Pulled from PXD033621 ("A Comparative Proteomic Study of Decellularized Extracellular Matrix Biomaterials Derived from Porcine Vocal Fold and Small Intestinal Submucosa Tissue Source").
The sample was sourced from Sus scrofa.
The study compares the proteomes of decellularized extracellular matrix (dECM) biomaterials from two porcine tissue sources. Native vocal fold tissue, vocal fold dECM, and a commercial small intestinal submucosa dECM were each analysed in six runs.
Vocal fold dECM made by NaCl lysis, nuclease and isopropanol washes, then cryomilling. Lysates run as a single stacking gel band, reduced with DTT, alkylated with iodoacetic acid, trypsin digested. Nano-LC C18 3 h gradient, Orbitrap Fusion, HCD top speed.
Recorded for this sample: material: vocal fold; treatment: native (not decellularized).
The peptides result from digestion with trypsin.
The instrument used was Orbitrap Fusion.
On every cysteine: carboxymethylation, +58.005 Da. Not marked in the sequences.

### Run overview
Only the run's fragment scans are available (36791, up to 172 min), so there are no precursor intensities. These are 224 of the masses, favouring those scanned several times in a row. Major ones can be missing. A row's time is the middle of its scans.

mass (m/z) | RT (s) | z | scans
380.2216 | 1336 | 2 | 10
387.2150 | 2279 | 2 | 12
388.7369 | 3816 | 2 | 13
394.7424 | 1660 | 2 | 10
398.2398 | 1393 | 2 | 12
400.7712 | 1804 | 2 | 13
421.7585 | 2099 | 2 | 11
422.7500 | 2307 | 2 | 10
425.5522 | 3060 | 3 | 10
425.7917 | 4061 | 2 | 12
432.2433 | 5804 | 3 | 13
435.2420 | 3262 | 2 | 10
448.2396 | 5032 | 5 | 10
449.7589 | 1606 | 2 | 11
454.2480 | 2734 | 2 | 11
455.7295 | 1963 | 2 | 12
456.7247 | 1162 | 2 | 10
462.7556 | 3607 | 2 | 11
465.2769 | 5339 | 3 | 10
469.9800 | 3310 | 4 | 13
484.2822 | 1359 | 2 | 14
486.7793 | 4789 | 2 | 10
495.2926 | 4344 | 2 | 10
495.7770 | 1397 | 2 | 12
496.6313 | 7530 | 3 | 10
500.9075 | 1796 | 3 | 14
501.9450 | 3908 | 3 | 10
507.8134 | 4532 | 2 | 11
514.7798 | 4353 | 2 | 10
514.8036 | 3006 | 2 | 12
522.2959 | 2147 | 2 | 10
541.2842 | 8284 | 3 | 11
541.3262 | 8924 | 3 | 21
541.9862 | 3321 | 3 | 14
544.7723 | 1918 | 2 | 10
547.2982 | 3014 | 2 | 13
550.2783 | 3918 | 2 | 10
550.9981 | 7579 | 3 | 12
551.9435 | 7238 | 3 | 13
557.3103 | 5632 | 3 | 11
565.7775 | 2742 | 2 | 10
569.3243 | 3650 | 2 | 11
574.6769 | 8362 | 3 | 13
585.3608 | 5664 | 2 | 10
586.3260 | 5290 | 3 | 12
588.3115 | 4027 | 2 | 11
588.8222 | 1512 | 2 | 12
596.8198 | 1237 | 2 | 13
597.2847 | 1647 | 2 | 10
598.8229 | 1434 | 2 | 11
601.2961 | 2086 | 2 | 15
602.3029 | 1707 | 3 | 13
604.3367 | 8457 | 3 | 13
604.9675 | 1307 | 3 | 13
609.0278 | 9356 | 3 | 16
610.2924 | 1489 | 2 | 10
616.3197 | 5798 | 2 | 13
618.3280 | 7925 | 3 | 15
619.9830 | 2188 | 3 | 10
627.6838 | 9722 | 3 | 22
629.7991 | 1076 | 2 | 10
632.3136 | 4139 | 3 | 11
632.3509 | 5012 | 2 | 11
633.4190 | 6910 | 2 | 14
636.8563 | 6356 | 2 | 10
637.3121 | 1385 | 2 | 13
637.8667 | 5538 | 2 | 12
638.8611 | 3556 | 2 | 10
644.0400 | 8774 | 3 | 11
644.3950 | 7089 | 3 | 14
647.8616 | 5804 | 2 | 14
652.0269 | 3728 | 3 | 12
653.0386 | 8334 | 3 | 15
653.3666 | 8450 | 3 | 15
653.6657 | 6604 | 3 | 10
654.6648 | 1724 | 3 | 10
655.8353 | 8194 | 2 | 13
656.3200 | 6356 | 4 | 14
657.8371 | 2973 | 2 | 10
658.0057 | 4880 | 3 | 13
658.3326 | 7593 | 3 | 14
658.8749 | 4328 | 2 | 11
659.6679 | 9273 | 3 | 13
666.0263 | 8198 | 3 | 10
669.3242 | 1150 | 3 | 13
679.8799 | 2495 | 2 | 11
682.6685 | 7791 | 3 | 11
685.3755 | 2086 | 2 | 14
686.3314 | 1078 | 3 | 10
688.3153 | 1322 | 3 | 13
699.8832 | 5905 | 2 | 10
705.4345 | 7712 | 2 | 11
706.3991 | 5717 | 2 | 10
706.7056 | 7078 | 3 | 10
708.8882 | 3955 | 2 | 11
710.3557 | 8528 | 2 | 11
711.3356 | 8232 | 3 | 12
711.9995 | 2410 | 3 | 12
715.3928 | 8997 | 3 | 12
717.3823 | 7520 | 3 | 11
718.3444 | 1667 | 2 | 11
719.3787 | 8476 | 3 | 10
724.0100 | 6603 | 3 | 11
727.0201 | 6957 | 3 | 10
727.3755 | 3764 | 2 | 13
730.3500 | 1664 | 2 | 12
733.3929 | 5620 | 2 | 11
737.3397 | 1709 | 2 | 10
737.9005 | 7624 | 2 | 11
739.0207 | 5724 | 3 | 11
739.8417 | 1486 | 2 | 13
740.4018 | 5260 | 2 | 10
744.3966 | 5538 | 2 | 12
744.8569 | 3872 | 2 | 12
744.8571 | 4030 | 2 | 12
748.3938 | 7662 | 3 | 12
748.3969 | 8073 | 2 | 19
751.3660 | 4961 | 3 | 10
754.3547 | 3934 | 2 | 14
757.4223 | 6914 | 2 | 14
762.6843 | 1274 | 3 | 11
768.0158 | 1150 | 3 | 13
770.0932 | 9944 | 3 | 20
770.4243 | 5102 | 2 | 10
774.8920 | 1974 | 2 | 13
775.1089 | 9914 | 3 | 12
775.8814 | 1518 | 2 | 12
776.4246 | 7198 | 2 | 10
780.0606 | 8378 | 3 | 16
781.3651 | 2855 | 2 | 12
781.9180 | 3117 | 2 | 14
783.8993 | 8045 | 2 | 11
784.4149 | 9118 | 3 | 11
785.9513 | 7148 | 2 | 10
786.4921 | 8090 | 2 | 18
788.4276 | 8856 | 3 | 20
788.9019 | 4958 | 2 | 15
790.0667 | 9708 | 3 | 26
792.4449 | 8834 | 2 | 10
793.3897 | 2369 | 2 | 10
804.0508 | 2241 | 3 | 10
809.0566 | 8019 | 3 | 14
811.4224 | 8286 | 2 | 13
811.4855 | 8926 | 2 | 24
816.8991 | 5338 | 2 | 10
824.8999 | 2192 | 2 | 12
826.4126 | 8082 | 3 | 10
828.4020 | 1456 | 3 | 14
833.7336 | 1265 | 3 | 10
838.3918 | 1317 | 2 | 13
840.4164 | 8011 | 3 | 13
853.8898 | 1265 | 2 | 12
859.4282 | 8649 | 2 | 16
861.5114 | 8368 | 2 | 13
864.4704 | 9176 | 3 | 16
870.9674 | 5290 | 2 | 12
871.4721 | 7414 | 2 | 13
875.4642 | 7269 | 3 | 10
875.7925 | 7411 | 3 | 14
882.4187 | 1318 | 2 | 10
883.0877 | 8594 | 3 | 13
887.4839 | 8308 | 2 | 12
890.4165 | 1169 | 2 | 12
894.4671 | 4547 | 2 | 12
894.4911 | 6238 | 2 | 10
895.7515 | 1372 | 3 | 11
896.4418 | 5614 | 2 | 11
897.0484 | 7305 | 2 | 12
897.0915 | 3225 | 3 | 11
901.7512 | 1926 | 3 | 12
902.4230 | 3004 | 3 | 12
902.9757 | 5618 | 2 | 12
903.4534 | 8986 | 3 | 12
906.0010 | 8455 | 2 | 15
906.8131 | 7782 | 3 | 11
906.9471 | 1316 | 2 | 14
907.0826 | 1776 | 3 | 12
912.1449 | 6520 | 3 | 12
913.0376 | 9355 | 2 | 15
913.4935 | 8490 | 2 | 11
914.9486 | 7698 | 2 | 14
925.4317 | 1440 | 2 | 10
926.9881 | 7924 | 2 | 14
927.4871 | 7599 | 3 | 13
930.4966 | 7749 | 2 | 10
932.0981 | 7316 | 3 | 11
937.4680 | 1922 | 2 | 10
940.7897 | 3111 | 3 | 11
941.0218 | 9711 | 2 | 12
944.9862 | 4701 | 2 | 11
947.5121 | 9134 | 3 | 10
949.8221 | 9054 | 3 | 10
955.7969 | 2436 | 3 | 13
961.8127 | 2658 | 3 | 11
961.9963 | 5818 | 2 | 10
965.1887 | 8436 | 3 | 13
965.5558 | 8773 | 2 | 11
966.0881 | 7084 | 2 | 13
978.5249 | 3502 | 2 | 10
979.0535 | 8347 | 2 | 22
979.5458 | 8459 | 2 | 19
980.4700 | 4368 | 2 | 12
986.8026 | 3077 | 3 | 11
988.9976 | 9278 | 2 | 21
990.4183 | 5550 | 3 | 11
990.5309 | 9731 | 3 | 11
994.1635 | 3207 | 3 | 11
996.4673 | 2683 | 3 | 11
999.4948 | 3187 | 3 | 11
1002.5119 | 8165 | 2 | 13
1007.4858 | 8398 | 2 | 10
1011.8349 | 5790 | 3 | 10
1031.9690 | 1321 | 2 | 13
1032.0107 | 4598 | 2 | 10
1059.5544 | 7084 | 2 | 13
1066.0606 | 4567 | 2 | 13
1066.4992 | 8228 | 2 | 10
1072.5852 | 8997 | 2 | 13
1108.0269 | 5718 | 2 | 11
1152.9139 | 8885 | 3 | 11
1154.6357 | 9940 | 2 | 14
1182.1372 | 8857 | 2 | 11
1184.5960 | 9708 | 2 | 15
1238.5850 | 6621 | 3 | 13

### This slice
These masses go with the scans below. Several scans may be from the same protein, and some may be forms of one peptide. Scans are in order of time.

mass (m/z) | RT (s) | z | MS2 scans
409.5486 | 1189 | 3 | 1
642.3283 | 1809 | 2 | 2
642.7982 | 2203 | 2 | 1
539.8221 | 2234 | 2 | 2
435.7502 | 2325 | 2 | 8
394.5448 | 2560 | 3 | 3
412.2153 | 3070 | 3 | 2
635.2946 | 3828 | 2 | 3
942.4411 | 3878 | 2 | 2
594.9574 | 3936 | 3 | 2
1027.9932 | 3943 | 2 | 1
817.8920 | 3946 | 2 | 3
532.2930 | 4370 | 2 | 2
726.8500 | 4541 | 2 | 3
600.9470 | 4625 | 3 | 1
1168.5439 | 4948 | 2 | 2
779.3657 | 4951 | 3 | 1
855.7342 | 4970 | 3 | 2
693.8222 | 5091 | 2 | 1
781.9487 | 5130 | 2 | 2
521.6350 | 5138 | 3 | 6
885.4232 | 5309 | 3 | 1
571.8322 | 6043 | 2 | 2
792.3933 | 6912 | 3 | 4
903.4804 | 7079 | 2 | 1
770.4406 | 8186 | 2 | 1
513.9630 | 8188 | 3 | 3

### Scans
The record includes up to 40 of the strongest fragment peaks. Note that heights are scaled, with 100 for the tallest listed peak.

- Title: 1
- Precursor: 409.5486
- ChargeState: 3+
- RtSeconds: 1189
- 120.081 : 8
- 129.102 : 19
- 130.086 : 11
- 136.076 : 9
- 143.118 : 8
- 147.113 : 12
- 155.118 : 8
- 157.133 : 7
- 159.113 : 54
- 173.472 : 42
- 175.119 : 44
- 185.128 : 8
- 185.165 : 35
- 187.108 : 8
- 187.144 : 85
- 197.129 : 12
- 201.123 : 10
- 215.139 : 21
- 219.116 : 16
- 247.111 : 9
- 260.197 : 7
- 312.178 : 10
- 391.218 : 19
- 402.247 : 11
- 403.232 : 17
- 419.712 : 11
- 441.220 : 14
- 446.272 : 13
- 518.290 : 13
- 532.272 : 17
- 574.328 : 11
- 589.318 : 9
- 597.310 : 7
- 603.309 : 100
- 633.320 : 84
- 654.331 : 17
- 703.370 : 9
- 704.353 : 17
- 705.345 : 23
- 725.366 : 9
Explained peaks:
m/z 175.119: y1
m/z 219.116: a2
m/z 247.111: b2
m/z 312.178: y2
m/z 441.220: y3
m/z 597.310: y5
m/z 654.331: y6
m/z 725.366: y7
ID: M[Oxidation]VLAAAGGVEHR
Conf.: 0.90
From: Cytochrome b-c1 complex subunit 1, mitochondrial (UQCRC1, A0A8D1W7V9)

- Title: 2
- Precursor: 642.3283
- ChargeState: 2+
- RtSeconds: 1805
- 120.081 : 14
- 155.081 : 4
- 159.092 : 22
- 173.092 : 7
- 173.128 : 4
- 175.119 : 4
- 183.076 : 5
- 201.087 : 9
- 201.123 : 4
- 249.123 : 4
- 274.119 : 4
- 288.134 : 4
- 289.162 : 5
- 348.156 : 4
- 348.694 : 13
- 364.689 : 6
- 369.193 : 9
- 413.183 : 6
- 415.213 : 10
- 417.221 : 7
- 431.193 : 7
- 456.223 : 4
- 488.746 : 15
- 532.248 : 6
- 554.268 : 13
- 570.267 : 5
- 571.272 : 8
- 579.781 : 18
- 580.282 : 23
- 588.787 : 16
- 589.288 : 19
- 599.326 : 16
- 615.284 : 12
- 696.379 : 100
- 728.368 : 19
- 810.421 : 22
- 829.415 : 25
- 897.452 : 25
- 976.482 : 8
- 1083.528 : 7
Explained peaks:
m/z 159.092: immonium W
m/z 173.128: a2
m/z 175.119: y1
m/z 201.123: b2
m/z 274.119: WS internal
m/z 288.134: TW internal
m/z 348.694: y7^2+
m/z 369.193: b3-H2O
m/z 456.223: b4-H2O
m/z 570.267: b5-H2O
m/z 599.326: y6
m/z 696.379: y7
m/z 810.421: y8
m/z 897.452: y9
m/z 1083.528: y10
ID: VTWSNPPAQGAR
Conf.: 0.99
From: Aspartate aminotransferase, cytoplasmic (GOT1, P00503)

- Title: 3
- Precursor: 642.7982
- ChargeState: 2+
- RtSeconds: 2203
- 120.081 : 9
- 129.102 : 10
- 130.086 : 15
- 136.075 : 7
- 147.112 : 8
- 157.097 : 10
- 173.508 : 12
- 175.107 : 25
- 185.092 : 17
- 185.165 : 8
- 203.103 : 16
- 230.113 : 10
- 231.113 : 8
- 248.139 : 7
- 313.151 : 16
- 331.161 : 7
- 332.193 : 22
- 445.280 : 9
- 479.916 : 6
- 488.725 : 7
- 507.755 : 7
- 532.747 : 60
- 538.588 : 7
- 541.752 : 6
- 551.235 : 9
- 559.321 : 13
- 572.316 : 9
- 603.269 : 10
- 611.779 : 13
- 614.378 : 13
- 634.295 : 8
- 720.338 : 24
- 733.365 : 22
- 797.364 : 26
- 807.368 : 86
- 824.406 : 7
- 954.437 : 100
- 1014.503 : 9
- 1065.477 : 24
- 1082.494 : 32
Explained peaks:
m/z 120.081: immonium F
m/z 129.102: y1-H2O
m/z 130.086: y1-NH3
m/z 147.112: y1
m/z 175.107: a2
m/z 185.092: b2-H2O
m/z 203.103: b2
m/z 230.113: TQ internal
m/z 313.151: b3-H2O
m/z 331.161: b3
m/z 332.193: y3
m/z 445.280: y4
m/z 532.747: y9-H2O^2+
m/z 541.752: y9^2+
m/z 559.321: y5
m/z 720.338: y6
m/z 807.368: y7
m/z 954.437: y8
m/z 1065.477: y9-NH3
m/z 1082.494: y9
ID: TTQFSCNLGQK
Conf.: 0.99
From: Cytosolic fatty-acid binding proteins domain-containing protein (A0A8D0WWD7)

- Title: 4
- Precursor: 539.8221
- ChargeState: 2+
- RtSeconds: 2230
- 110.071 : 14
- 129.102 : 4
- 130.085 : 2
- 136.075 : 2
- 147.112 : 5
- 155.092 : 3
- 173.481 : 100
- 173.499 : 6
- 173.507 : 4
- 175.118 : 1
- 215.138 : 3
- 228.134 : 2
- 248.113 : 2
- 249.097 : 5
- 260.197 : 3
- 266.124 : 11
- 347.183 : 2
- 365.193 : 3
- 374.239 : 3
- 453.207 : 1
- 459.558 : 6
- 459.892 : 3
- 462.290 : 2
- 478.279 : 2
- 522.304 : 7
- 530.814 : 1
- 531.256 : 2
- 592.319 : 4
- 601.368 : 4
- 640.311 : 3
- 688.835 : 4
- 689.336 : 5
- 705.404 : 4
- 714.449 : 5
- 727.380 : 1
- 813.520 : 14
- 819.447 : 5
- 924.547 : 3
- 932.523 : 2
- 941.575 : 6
Explained peaks:
m/z 110.071: immonium H
m/z 129.102: y1-H2O
m/z 130.085: y1-NH3
m/z 147.112: y1
m/z 248.113: b2-H2O
m/z 249.097: b2-NH3
m/z 260.197: y2
m/z 266.124: b2
m/z 347.183: b3-H2O
m/z 365.193: b3
m/z 374.239: y3
m/z 478.279: b4
m/z 530.814: precursor-H2O^2+
m/z 592.319: b5
m/z 601.368: y5
m/z 705.404: b6
m/z 714.449: y6
m/z 813.520: y7
m/z 819.447: b7
m/z 924.547: y8-NH3
m/z 932.523: b8
m/z 941.575: y8
ID: HQVININLK
Conf.: 0.99
From: Glutathione S-transferase omega-1 (GSTO1, Q9N1F5)

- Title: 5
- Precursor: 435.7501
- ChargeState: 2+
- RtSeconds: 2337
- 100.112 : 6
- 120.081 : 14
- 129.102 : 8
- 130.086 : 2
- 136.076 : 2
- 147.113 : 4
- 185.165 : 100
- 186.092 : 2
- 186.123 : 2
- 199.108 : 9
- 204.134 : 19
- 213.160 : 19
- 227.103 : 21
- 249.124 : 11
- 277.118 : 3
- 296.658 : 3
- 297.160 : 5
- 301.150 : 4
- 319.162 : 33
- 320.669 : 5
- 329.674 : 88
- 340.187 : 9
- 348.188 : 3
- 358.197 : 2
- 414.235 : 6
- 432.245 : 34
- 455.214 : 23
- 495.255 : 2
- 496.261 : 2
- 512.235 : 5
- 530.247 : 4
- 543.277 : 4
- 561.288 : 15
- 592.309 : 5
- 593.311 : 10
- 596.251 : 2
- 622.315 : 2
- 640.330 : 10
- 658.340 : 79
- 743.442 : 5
Explained peaks: none made
ID: none found

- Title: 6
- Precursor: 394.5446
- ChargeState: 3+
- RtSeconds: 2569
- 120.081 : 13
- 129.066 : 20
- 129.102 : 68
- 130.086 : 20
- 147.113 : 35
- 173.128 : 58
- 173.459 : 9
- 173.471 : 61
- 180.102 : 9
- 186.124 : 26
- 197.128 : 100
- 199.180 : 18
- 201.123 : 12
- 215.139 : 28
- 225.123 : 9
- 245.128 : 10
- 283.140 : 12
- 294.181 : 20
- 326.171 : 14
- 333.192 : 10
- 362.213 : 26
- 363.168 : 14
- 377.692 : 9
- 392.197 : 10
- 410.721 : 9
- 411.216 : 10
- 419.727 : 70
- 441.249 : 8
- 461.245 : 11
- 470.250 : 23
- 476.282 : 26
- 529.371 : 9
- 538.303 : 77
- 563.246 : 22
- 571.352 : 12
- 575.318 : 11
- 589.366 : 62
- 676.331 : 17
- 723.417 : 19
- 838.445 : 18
Explained peaks: none made
ID: no peptide assigned

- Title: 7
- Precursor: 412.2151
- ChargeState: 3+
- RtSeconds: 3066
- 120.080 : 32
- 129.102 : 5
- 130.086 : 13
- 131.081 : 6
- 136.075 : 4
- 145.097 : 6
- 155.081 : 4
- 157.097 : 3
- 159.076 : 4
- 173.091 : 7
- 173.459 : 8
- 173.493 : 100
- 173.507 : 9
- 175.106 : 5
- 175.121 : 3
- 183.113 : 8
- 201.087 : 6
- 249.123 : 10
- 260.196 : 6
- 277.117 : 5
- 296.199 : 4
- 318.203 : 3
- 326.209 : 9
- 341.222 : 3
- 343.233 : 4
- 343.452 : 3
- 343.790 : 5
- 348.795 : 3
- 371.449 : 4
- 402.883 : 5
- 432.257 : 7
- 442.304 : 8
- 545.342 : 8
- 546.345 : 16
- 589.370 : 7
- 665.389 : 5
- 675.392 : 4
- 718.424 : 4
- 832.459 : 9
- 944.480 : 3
Explained peaks: none made
ID: unidentified

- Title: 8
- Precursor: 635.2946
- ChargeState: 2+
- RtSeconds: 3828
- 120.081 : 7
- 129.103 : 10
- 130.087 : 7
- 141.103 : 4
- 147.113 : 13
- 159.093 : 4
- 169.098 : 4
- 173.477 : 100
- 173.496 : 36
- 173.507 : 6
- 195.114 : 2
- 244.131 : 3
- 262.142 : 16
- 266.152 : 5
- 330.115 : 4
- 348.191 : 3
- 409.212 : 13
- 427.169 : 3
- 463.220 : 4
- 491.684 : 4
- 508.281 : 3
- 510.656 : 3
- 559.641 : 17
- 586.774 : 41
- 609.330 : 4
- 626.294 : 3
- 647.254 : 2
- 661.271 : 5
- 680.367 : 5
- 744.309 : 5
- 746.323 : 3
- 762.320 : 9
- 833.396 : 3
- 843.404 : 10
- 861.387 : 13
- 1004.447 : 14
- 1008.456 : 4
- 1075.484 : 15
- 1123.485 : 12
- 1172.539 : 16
Explained peaks: none made
ID: unassigned

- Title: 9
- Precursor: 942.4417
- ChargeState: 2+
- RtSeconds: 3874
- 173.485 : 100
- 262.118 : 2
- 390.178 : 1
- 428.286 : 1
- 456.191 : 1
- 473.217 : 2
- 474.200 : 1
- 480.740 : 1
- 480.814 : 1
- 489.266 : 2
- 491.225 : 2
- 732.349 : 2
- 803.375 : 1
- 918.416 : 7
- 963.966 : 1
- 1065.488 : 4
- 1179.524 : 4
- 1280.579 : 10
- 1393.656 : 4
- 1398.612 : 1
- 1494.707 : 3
Explained peaks:
m/z 262.118: b2
m/z 390.178: b3
m/z 473.217: b4-H2O
m/z 474.200: b4-NH3
m/z 489.266: y5
m/z 491.225: b4
m/z 732.349: y7
m/z 803.375: y15-NH3^2+
m/z 918.416: y9
m/z 1065.488: y10
m/z 1179.524: y11
m/z 1280.579: y12
m/z 1393.656: y13
m/z 1494.707: y14
ID: FNQTLTNFGENEGGIDK
Conf.: 0.99
From: 1,4-alpha-glucan-branching enzyme (GBE1, A0A4X1UK09)

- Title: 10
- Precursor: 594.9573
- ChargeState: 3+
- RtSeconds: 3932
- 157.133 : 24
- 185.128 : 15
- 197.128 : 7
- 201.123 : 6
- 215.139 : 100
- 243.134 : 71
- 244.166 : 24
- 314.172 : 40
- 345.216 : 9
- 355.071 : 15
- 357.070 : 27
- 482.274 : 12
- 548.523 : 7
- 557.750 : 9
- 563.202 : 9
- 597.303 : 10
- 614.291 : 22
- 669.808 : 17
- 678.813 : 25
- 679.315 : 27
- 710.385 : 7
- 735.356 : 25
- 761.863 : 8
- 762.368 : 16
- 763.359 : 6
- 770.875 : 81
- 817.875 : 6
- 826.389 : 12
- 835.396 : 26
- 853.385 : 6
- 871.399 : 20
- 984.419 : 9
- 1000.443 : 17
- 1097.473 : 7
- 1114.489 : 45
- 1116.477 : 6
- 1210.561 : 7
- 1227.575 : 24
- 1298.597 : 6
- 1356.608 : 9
Explained peaks:
m/z 157.133: AL-CO internal
m/z 185.128: AL internal
m/z 215.139: a2
m/z 243.134: b2
m/z 244.166: y2
m/z 314.172: b3
m/z 345.216: y3
m/z 482.274: y4
m/z 557.750: y9^2+
m/z 597.303: y5
m/z 614.291: y10^2+
m/z 669.808: y11-H2O^2+
m/z 678.813: y11^2+
m/z 679.315: y11^2+ 13C
m/z 710.385: y6
m/z 735.356: y12^2+
m/z 761.863: y13-H2O^2+
m/z 762.368: y13-NH3^2+
m/z 770.875: y13^2+
m/z 826.389: y14-H2O^2+
m/z 835.396: y14^2+
m/z 853.385: y7-H2O
m/z 871.399: y7
m/z 1000.443: y8
m/z 1097.473: y9-NH3
m/z 1114.489: y9
m/z 1210.561: y10-NH3
m/z 1227.575: y10
m/z 1356.608: y11
ID: LEALELNECIDHTPK
Conf.: 0.99
From: Glutathione S-transferase omega-1 (GSTO1, Q9N1F5)

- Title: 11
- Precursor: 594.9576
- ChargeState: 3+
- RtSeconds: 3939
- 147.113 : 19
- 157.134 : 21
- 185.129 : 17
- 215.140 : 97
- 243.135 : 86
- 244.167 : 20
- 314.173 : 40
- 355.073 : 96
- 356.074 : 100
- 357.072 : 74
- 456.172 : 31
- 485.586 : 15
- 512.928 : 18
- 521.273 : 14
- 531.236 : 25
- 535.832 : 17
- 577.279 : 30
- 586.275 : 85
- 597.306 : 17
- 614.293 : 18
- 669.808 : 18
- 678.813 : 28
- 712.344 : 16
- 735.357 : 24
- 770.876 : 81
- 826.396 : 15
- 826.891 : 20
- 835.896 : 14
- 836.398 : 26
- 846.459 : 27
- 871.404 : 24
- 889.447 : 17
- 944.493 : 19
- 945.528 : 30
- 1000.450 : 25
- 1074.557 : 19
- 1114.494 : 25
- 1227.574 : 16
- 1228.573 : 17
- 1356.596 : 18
Same precursor as scan 10 and at about the same time. Shared peaks include scan 10's y7, y8, y9, y10, y10^2+, y11^2+, y12^2+ and y13^2+.
Explained peaks:
m/z 147.113: y1
m/z 157.134: AL-CO internal
m/z 185.129: AL internal
m/z 215.140: a2
m/z 243.135: b2
m/z 244.167: y2
m/z 314.173: b3
m/z 597.306: y5
m/z 614.293: y10^2+
m/z 669.808: y11-H2O^2+
m/z 678.813: y11^2+
m/z 735.357: y12^2+
m/z 770.876: y13^2+
m/z 826.396: y14-H2O^2+
m/z 826.891: y14-NH3^2+
m/z 871.404: y7
m/z 1000.450: y8
m/z 1114.494: y9
m/z 1227.574: y10
m/z 1228.573: y10 13C
ID: LEALELNECIDHTPK
Conf.: 0.99
From: Glutathione S-transferase omega-1 (GSTO1, Q9N1F5)

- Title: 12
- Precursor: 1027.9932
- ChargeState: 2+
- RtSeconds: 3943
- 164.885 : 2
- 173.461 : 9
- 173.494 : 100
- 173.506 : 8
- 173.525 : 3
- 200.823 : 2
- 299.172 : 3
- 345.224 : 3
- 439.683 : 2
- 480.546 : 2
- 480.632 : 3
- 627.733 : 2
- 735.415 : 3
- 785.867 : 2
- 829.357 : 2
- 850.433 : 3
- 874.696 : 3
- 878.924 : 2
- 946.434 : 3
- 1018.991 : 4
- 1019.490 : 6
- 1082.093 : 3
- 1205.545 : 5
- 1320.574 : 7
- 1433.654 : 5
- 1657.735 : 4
Explained peaks:
m/z 299.172: b3
m/z 345.224: y3
m/z 735.415: b7
m/z 785.867: y14^2+
m/z 850.433: b8
m/z 878.924: y16^2+
m/z 946.434: y8
m/z 1018.991: precursor-H2O^2+
m/z 1019.490: precursor-NH3^2+
m/z 1205.545: y11
m/z 1320.574: y12
m/z 1433.654: y13
m/z 1657.735: y15
ID: NALVSHLDGTTPVCEDIGR
Conf.: 0.90
From: Cytochrome b-c1 complex subunit 1, mitochondrial (UQCRC1, A0A8D1W7V9)

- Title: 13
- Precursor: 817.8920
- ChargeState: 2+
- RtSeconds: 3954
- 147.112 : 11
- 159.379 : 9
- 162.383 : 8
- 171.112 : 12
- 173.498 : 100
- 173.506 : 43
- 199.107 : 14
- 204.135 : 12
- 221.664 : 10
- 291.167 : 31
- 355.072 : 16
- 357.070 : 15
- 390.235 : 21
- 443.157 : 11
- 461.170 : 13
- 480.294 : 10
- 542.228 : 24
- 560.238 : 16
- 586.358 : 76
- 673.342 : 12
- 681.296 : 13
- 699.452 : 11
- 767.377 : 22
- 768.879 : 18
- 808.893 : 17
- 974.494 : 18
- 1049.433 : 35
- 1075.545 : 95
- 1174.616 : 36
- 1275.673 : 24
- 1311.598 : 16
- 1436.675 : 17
Explained peaks:
m/z 147.112: y1
m/z 171.112: a2
m/z 199.107: b2
m/z 204.135: y2
m/z 291.167: y3
m/z 390.235: y4
m/z 443.157: b4-H2O
m/z 461.170: b4
m/z 542.228: b5-H2O
m/z 560.238: b5
m/z 586.358: y6
m/z 767.377: y14^2+
m/z 808.893: precursor-H2O^2+
m/z 974.494: y9
m/z 1049.433: b9
m/z 1075.545: y10
m/z 1174.616: y11
m/z 1275.673: y12
m/z 1436.675: y13
ID: TPCTVTCNIPVVSGK
Conf.: 0.99
From: Fibrinogen beta chain (A0A480TMT6)

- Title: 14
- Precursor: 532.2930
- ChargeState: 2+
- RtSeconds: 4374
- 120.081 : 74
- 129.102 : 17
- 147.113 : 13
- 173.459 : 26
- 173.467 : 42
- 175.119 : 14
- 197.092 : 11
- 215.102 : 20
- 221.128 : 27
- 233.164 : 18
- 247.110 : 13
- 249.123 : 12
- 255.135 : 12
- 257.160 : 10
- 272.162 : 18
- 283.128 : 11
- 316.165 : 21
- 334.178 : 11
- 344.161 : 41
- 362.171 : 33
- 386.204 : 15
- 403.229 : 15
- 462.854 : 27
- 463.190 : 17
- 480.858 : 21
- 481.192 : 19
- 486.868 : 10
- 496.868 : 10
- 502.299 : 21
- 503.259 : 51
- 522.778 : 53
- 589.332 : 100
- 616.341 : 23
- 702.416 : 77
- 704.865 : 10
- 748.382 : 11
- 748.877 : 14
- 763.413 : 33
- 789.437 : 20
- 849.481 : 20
Explained peaks:
m/z 120.081: immonium F
m/z 129.102: y1-H2O
m/z 147.113: y1
m/z 197.092: b2-H2O
m/z 215.102: b2
m/z 221.128: TF-CO internal
m/z 249.123: TF internal
m/z 257.160: y2-H2O
m/z 334.178: a3
m/z 344.161: b3-H2O
m/z 362.171: b3
m/z 386.204: y3-NH3
m/z 403.229: y3
m/z 502.299: y4
m/z 589.332: y5
m/z 702.416: y6
m/z 849.481: y7
ID: [Acetyl]-ATFISVQQK
Conf.: 0.99
From: Programmed cell death 6-interacting protein (PDCD6IP, A0A8D0Q6H0)

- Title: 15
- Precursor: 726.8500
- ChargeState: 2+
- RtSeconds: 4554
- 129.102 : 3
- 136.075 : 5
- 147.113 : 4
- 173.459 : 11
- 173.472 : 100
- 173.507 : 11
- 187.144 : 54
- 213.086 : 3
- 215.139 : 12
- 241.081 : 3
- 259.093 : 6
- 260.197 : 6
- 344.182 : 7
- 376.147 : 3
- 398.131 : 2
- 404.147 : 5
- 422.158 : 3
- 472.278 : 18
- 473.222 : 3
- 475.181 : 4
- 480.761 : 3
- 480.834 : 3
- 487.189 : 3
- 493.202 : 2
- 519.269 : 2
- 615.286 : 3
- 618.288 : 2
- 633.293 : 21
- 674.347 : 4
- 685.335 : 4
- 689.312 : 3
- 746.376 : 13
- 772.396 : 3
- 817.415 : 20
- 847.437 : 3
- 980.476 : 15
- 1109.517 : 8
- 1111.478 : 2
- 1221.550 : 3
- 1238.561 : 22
Explained peaks:
m/z 129.102: y1-H2O
m/z 136.075: immonium Y
m/z 147.113: y1
m/z 187.144: a2
m/z 213.086: PD internal
m/z 215.139: b2
m/z 241.081: EE-H2O internal
m/z 259.093: EE internal
m/z 260.197: y2
m/z 344.182: b3
m/z 404.147: EEY-H2O internal
m/z 422.158: EEY internal
m/z 472.278: y4
m/z 473.222: b4
m/z 487.189: ICPD internal
m/z 615.286: y5-H2O
m/z 633.293: y5
m/z 689.312: b6-H2O
m/z 746.376: y6
m/z 817.415: y7
m/z 980.476: y8
m/z 1109.517: y9
m/z 1238.561: y10
ID: TIEEYAICPDLK
Conf.: 0.99
From: Phosphoglucomutase-1 (A0A480K2R3)

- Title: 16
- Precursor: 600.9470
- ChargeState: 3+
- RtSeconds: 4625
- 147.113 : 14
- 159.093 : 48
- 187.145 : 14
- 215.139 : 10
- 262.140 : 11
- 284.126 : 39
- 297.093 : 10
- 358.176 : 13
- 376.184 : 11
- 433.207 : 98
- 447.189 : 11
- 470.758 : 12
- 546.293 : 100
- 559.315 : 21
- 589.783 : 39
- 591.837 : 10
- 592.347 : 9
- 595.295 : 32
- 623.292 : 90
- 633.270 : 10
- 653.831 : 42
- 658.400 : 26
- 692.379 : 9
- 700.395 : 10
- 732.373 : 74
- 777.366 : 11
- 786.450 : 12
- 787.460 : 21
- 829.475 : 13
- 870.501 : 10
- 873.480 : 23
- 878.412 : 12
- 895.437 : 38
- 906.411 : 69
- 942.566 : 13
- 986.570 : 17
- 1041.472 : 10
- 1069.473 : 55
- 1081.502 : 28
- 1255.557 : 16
Explained peaks:
m/z 147.113: y1
m/z 159.093: immonium W
m/z 262.140: y2
m/z 284.126: PGE internal
m/z 358.176: y3-H2O
m/z 376.184: y3
m/z 433.207: y4
m/z 447.189: PGEY internal
m/z 546.293: y5
m/z 589.783: y10^2+
m/z 595.295: a5
m/z 623.292: b5
m/z 633.270: PGEYW internal
m/z 732.373: y6
m/z 777.366: b7
m/z 878.412: y7-NH3
m/z 895.437: y7
m/z 906.411: b8
m/z 1041.472: a9
m/z 1069.473: b9
m/z 1081.502: y9
m/z 1255.557: b10
ID: KYCGIPGEYWLGNDK
Conf.: 0.99
From: Fibrinogen beta chain (A0A480TMT6)

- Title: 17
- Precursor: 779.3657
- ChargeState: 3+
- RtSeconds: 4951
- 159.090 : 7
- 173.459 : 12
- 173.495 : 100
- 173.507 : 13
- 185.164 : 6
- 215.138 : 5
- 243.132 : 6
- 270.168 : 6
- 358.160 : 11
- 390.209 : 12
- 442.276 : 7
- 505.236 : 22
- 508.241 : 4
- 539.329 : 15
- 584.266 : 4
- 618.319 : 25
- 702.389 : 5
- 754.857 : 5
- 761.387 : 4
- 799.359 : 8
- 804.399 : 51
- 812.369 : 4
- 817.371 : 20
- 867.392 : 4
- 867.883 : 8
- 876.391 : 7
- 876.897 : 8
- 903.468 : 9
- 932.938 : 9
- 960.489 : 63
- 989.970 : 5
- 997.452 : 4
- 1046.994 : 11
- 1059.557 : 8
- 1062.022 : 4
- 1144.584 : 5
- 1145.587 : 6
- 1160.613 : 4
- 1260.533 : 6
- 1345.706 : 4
Explained peaks:
m/z 159.090: immonium W
m/z 390.209: y4
m/z 505.236: y5
m/z 584.266: b6-H2O
m/z 618.319: y6
m/z 799.359: b8-H2O
m/z 804.399: y7
m/z 817.371: b8
m/z 903.468: y8
m/z 960.489: y9
m/z 997.452: b10-H2O
m/z 1059.557: y10
m/z 1160.613: y11
ID: VASEQSSQPTCTVGVWIDAGSR
Conf.: 0.90
From: Cytochrome b-c1 complex subunit 1, mitochondrial (UQCRC1, A0A8D1W7V9)

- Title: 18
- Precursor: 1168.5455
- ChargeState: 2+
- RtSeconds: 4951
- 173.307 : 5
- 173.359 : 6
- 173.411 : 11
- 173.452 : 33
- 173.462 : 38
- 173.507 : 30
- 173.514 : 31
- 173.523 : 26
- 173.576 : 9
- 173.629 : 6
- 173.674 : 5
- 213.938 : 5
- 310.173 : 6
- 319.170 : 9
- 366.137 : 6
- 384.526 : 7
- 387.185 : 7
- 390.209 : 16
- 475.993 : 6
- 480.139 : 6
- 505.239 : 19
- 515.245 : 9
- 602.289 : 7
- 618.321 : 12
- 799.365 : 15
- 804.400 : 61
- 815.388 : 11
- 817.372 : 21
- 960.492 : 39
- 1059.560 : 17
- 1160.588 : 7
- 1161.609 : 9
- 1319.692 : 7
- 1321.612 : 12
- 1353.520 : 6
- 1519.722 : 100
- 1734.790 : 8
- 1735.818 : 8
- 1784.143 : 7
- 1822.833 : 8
The same neutral mass as scan 17, at another charge and at about the same time. Recurring here: scan 17's b8, y4, y5, y6, y7, y9, y10 and y11.
Explained peaks:
m/z 319.170: y3
m/z 387.185: b4
m/z 390.209: y4
m/z 505.239: y5
m/z 515.245: b5
m/z 602.289: b6
m/z 618.321: y6
m/z 799.365: b8-H2O
m/z 804.400: y7
m/z 815.388: y15-H2O^2+
m/z 817.372: b8
m/z 960.492: y9
m/z 1059.560: y10
m/z 1160.588: y11
m/z 1321.612: y12
m/z 1519.722: y14
m/z 1734.790: y16
ID: VASEQSSQPTCTVGVWIDAGSR
Conf.: 0.99
From: Cytochrome b-c1 complex subunit 1, mitochondrial (UQCRC1, A0A8D1W7V9)

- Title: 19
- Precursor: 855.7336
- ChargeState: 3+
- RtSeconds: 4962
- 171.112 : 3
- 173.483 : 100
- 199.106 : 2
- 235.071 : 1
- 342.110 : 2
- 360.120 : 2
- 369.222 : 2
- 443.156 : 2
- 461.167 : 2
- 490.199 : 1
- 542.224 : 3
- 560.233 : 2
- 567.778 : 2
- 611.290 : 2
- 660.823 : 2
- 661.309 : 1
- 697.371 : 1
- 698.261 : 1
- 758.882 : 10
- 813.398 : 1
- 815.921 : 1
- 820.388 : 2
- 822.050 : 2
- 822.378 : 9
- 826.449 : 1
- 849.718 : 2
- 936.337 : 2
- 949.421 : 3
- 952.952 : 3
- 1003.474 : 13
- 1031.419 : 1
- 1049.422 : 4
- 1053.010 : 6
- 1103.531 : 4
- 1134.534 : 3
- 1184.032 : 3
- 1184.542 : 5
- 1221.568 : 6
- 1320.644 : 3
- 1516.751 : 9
Compared with scan 13, the neutral mass is about 930.41 Da heavier. Recurring here: scan 13's b2, b4, b5 and b9. Shifted by that mass: scan 13's y2 to 1134.534 (y9 here), y3 to 1221.568 (y10 here), y4 to 1320.644 (y11 here), y6 to 1516.751 (y13 here).
Explained peaks:
m/z 171.112: a2
m/z 199.106: b2
m/z 342.110: b3-H2O
m/z 360.120: b3
m/z 443.156: b4-H2O
m/z 461.167: b4
m/z 542.224: b5-H2O
m/z 560.233: b5
m/z 567.778: y9^2+
m/z 611.290: y10^2+
m/z 660.823: y11^2+
m/z 758.882: y13^2+
m/z 820.388: y6
m/z 822.050: y21^3+
m/z 849.718: precursor-H2O^3+
m/z 936.337: b8
m/z 949.421: y7
m/z 952.952: y16^2+
m/z 1003.474: y17^2+
m/z 1031.419: b9-H2O
m/z 1049.422: b9
m/z 1053.010: y18^2+
m/z 1103.531: y19^2+
m/z 1134.534: y9
m/z 1184.032: y20^2+
m/z 1184.542: y20^2+ 13C
m/z 1221.568: y10
m/z 1320.644: y11
m/z 1516.751: y13
ID: TPCTVTCNIPVVSGKECEEIIR
Conf.: 0.99
From: Fibrinogen beta chain (A0A480TMT6)

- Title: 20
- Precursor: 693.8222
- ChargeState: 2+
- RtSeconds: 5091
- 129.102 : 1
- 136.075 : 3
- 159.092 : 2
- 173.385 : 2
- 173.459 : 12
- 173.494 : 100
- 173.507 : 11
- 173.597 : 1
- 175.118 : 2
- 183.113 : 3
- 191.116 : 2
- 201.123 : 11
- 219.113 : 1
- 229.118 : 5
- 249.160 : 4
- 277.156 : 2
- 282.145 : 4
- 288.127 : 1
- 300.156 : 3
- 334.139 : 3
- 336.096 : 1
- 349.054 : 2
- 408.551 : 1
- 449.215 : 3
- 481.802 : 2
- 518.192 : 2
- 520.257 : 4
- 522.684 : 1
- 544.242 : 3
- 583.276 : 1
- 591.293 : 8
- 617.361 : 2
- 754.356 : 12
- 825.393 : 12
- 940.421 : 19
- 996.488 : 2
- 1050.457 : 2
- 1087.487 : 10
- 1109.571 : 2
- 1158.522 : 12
Explained peaks:
m/z 136.075: immonium Y
m/z 175.118: y1
m/z 201.123: a2
m/z 229.118: b2
m/z 282.145: b3-H2O
m/z 300.156: b3
m/z 334.139: AFD internal
m/z 449.215: y3
m/z 520.257: y4
m/z 544.242: y9^2+
m/z 591.293: y5
m/z 754.356: y6
m/z 825.393: y7
m/z 940.421: y8
m/z 1087.487: y9
m/z 1158.522: y10
ID: EVAFDAYAACLR
Conf.: 0.99
From: Acid sphingomyelinase-like phosphodiesterase (A0A480YIE4)

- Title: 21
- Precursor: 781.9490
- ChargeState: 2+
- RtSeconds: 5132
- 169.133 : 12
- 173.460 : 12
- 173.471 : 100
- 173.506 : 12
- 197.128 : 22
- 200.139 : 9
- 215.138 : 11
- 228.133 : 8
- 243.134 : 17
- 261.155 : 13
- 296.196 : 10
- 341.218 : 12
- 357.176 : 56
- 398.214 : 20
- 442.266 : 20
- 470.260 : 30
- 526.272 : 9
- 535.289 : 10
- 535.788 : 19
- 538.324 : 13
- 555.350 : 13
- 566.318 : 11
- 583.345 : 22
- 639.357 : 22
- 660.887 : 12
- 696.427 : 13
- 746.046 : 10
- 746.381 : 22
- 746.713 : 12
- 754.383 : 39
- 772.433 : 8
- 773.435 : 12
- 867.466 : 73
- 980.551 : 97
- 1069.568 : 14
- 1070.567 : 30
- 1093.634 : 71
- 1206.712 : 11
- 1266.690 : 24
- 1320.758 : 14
Explained peaks:
m/z 200.139: NL-CO internal
m/z 215.138: a2
m/z 228.133: NL internal
m/z 243.134: b2
m/z 261.155: y2
m/z 341.218: NLL internal
m/z 357.176: b3
m/z 398.214: y3
m/z 442.266: a4
m/z 470.260: b4
m/z 526.272: y4
m/z 555.350: a5
m/z 566.318: b5-NH3
m/z 583.345: b5
m/z 639.357: y5
m/z 660.887: y11^2+
m/z 696.427: b6
m/z 754.383: y6
m/z 773.435: precursor-NH3^2+
m/z 867.466: y7
m/z 980.551: y8
m/z 1093.634: y9
m/z 1206.712: y10
m/z 1320.758: y11
ID: LENLLLLDLQHNK
Conf.: 0.99
From: Proline and arginine rich end leucine rich repeat protein (PRELP, A0A8D0N186)

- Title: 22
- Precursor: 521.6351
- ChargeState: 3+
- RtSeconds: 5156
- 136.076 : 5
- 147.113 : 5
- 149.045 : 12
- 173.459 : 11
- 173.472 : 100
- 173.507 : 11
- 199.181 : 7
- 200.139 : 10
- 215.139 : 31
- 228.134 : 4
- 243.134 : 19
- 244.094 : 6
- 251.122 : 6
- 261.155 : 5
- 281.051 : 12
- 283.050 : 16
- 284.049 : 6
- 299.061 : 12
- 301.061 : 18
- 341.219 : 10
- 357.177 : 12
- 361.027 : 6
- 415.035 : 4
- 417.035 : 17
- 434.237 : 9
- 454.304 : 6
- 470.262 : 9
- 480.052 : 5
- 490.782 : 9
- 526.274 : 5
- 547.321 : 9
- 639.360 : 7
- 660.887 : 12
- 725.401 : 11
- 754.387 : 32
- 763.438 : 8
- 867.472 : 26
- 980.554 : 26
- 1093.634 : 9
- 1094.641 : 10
The same neutral mass as scan 21, in a different charge state and at about the same time. Shared peaks include scan 21's y2, y4, y5, y6, y7, y8, y9 and y11^2+.
Explained peaks:
m/z 147.113: y1
m/z 200.139: NL-CO internal
m/z 215.139: a2
m/z 228.134: NL internal
m/z 243.134: b2
m/z 244.094: EN internal
m/z 261.155: y2
m/z 341.219: NLL internal
m/z 357.177: b3
m/z 434.237: y7^2+
m/z 454.304: NLLL internal
m/z 470.262: b4
m/z 490.782: y8^2+
m/z 526.274: y4
m/z 547.321: y9^2+
m/z 639.360: y5
m/z 660.887: y11^2+
m/z 725.401: y12^2+
m/z 754.387: y6
m/z 867.472: y7
m/z 980.554: y8
m/z 1093.634: y9
m/z 1094.641: y9 13C
ID: LENLLLLDLQHNK
Conf.: 0.99
From: Proline and arginine rich end leucine rich repeat protein (PRELP, A0A8D0N186)

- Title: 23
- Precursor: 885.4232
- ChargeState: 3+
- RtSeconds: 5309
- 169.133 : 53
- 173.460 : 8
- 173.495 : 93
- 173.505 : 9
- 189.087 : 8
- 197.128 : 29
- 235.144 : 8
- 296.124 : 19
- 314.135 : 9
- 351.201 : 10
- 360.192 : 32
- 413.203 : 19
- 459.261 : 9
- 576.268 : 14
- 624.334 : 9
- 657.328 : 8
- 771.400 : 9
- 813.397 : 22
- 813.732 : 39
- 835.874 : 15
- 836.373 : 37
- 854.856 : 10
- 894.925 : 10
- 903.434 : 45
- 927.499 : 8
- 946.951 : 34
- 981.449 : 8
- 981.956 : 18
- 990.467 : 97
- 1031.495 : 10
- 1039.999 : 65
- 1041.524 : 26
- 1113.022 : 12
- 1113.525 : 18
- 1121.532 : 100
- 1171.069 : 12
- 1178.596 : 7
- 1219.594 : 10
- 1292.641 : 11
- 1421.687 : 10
Explained peaks:
m/z 169.133: PV-CO internal
m/z 189.087: a2
m/z 197.128: PV internal
m/z 296.124: b3-H2O
m/z 314.135: b3
m/z 351.201: y3
m/z 360.192: PVY internal
m/z 413.203: b4
m/z 459.261: PVYV internal
m/z 576.268: b5
m/z 624.334: y6
m/z 657.328: b6-H2O
m/z 771.400: y7
m/z 813.397: y22^3+
m/z 813.732: y22^3+ 13C
m/z 894.925: y16-NH3^2+
m/z 903.434: y16^2+
m/z 927.499: y9
m/z 946.951: y17^2+
m/z 981.956: y18-NH3^2+
m/z 990.467: y18^2+
m/z 1031.495: y19-NH3^2+
m/z 1039.999: y19^2+
m/z 1113.022: y20-NH3^2+
m/z 1113.525: y20-NH3^2+ 13C
m/z 1121.532: y20^2+
m/z 1171.069: y21^2+
m/z 1178.596: y11
m/z 1219.594: y22^2+
m/z 1292.641: y12
m/z 1421.687: y13
ID: DTPVYVSSPTWENHNGVFTTAGFK
Conf.: 0.99
From: Aspartate aminotransferase, cytoplasmic (GOT1, P00503)

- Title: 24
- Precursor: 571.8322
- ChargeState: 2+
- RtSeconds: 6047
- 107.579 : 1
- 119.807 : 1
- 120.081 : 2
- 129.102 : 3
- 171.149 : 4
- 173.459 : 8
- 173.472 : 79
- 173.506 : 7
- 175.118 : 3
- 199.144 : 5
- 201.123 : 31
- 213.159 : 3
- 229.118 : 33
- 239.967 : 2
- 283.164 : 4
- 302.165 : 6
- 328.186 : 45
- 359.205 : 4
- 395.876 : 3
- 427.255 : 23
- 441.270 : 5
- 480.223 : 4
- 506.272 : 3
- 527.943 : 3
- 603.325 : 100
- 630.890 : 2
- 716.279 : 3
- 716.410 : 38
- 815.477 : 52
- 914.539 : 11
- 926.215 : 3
Explained peaks:
m/z 120.081: immonium F
m/z 171.149: VV-CO internal
m/z 175.118: y1
m/z 199.144: VV internal
m/z 201.123: a2
m/z 213.159: LV internal
m/z 229.118: b2
m/z 302.165: y5^2+
m/z 328.186: b3
m/z 359.205: y3
m/z 427.255: b4
m/z 506.272: y4
m/z 603.325: y5
m/z 716.410: y6
m/z 815.477: y7
m/z 914.539: y8
ID: DLVVLPFPSR
Conf.: 0.99
From: Fetuin B (FETUB, F1SFI6)

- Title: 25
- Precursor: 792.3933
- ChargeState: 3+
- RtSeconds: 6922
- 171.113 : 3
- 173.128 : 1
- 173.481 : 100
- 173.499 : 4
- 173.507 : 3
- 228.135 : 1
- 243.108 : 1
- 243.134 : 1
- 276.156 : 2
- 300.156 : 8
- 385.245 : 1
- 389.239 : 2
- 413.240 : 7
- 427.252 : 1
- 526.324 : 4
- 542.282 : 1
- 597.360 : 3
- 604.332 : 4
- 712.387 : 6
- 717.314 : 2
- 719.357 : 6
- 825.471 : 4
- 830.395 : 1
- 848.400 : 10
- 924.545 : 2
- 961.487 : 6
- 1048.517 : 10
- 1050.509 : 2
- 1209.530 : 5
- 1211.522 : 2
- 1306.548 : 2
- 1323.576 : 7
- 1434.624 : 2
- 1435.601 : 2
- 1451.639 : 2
Explained peaks:
m/z 171.113: b2
m/z 228.135: VQ internal
m/z 243.108: QN internal
m/z 243.134: EL internal
m/z 276.156: y2
m/z 300.156: b3
m/z 385.245: a4
m/z 389.239: y3
m/z 413.240: b4
m/z 427.252: ELLA internal
m/z 526.324: b5
m/z 597.360: b6
m/z 604.332: y5
m/z 712.387: b7
m/z 717.314: y12-H2O^2+
m/z 719.357: y6
m/z 825.471: b8
m/z 830.395: y7-H2O
m/z 848.400: y7
m/z 924.545: b9
m/z 961.487: y8
m/z 1048.517: y9
m/z 1209.530: y10
m/z 1306.548: y11-NH3
m/z 1323.576: y11
m/z 1451.639: y12
ID: AVELLADIVQNCSLEDSQIEK
Conf.: 0.99
From: Cytochrome b-c1 complex subunit 1, mitochondrial (UQCRC1, A0A8D1W7V9)

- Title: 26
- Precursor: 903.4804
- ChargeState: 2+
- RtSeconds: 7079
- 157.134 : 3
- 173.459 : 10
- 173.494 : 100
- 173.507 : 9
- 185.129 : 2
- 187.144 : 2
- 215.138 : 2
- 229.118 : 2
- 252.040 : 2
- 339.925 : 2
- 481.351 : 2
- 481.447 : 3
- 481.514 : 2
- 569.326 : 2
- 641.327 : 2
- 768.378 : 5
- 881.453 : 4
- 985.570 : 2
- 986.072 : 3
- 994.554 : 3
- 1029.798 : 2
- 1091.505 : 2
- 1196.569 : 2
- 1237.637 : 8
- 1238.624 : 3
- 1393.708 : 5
Explained peaks:
m/z 157.134: a2
m/z 185.129: b2
m/z 569.326: b6
m/z 768.378: y6
m/z 881.453: y7
m/z 994.554: y8
m/z 1237.637: y10
m/z 1393.708: y12
ID: ALVEGVDQLLTDYEIK
Conf.: 0.90
From: Complement component C5 (Q6VPV1)

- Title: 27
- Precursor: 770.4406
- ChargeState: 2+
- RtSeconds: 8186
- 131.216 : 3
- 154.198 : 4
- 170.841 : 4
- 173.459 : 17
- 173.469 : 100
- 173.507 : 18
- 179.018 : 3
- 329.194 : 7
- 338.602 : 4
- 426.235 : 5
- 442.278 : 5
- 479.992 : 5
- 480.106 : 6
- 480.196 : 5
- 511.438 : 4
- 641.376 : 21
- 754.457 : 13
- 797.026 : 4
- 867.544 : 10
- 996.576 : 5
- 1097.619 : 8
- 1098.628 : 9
Explained peaks:
m/z 329.194: y3
m/z 442.278: y4
m/z 641.376: y7
m/z 754.457: y8
m/z 867.544: y9
m/z 996.576: y10
ID: LDTLTELLGAALGPR
Conf.: 0.99
From: Intermediate conductance calcium-activated potassium channel protein 4 (KCNN4, A0A4X1W3A5)

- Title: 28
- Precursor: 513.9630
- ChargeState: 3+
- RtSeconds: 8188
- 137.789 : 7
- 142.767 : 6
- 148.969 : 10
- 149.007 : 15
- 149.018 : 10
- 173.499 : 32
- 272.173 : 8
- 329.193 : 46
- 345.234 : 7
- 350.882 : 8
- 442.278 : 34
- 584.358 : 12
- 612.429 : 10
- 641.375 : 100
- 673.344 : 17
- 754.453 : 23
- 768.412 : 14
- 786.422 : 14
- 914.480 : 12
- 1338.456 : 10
The same neutral mass as scan 27, in a different charge state and at about the same time. The peaks in common include scan 27's y3, y4, y7 and y8.
Explained peaks:
m/z 272.173: y2
m/z 329.193: y3
m/z 442.278: y4
m/z 584.358: y6
m/z 641.375: y7
m/z 673.344: b6
m/z 754.453: y8
m/z 768.412: b7-H2O
m/z 786.422: b7
ID: LDTLTELLGAALGPR
Conf.: 0.99
From: Intermediate conductance calcium-activated potassium channel protein 4 (KCNN4, A0A4X1W3A5)

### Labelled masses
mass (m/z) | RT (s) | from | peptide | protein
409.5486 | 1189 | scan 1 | M[Oxidation]VLAAAGGVEHR | UQCRC1
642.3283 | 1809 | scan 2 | VTWSNPPAQGAR | GOT1
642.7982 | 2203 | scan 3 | TTQFSCNLGQK | Cytosolic fatty-acid binding proteins domain-containing protein (A0A8D0WWD7)
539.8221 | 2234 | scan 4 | HQVININLK | GSTO1
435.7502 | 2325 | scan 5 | unknown | -
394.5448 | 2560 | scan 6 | unknown | -
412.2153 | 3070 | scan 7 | unknown | -
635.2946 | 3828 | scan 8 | unknown | -
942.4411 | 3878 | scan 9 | FNQTLTNFGENEGGIDK | GBE1
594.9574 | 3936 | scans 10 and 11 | LEALELNECIDHTPK | GSTO1
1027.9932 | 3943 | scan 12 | NALVSHLDGTTPVCEDIGR | UQCRC1
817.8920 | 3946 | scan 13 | TPCTVTCNIPVVSGK | Fibrinogen beta chain (A0A480TMT6)
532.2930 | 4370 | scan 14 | [Acetyl]-ATFISVQQK | PDCD6IP
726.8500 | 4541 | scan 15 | TIEEYAICPDLK | Phosphoglucomutase-1 (A0A480K2R3)
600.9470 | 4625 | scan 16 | KYCGIPGEYWLGNDK | Fibrinogen beta chain (A0A480TMT6)
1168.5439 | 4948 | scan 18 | VASEQSSQPTCTVGVWIDAGSR | UQCRC1
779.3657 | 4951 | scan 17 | VASEQSSQPTCTVGVWIDAGSR | UQCRC1
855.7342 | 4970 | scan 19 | TPCTVTCNIPVVSGKECEEIIR | Fibrinogen beta chain (A0A480TMT6)
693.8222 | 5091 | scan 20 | EVAFDAYAACLR | Acid sphingomyelinase-like phosphodiesterase (A0A480YIE4)
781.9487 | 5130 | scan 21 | LENLLLLDLQHNK | PRELP
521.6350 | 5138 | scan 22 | LENLLLLDLQHNK | PRELP
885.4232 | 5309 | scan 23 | DTPVYVSSPTWENHNGVFTTAGFK | GOT1
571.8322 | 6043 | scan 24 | DLVVLPFPSR | FETUB
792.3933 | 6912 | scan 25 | AVELLADIVQNCSLEDSQIEK | UQCRC1
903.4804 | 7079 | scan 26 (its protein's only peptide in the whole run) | ALVEGVDQLLTDYEIK | Complement component C5 (Q6VPV1) (rests on one peptide)
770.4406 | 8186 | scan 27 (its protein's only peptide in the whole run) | LDTLTELLGAALGPR | KCNN4 (rests on one peptide)
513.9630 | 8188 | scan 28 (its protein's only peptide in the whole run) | LDTLTELLGAALGPR | KCNN4 (rests on one peptide)

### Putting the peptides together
- Scans 1, 12, 17, 18 and 25: 4 peptides of Cytochrome b-c1 complex subunit 1, mitochondrial (UQCRC1, A0A8D1W7V9). These scans cover residues 60-81, 144-164, 230-241 and 444-462 of its 527 residues.
- Scans 2 and 23: 2 peptides of Aspartate aminotransferase, cytoplasmic (GOT1, P00503). These scans cover residues 131-154 and 294-305 of its 413 residues.
- Scans 4, 10 and 11: 2 peptides of Glutathione S-transferase omega-1 (GSTO1, Q9N1F5). These scans cover residues 49-57 and 184-198 of its 241 residues.
- Scans 13, 16 and 19: 3 peptides of Fibrinogen beta chain (A0A480TMT6). These scans cover residues 229-250 and 318-332 of its 495 residues.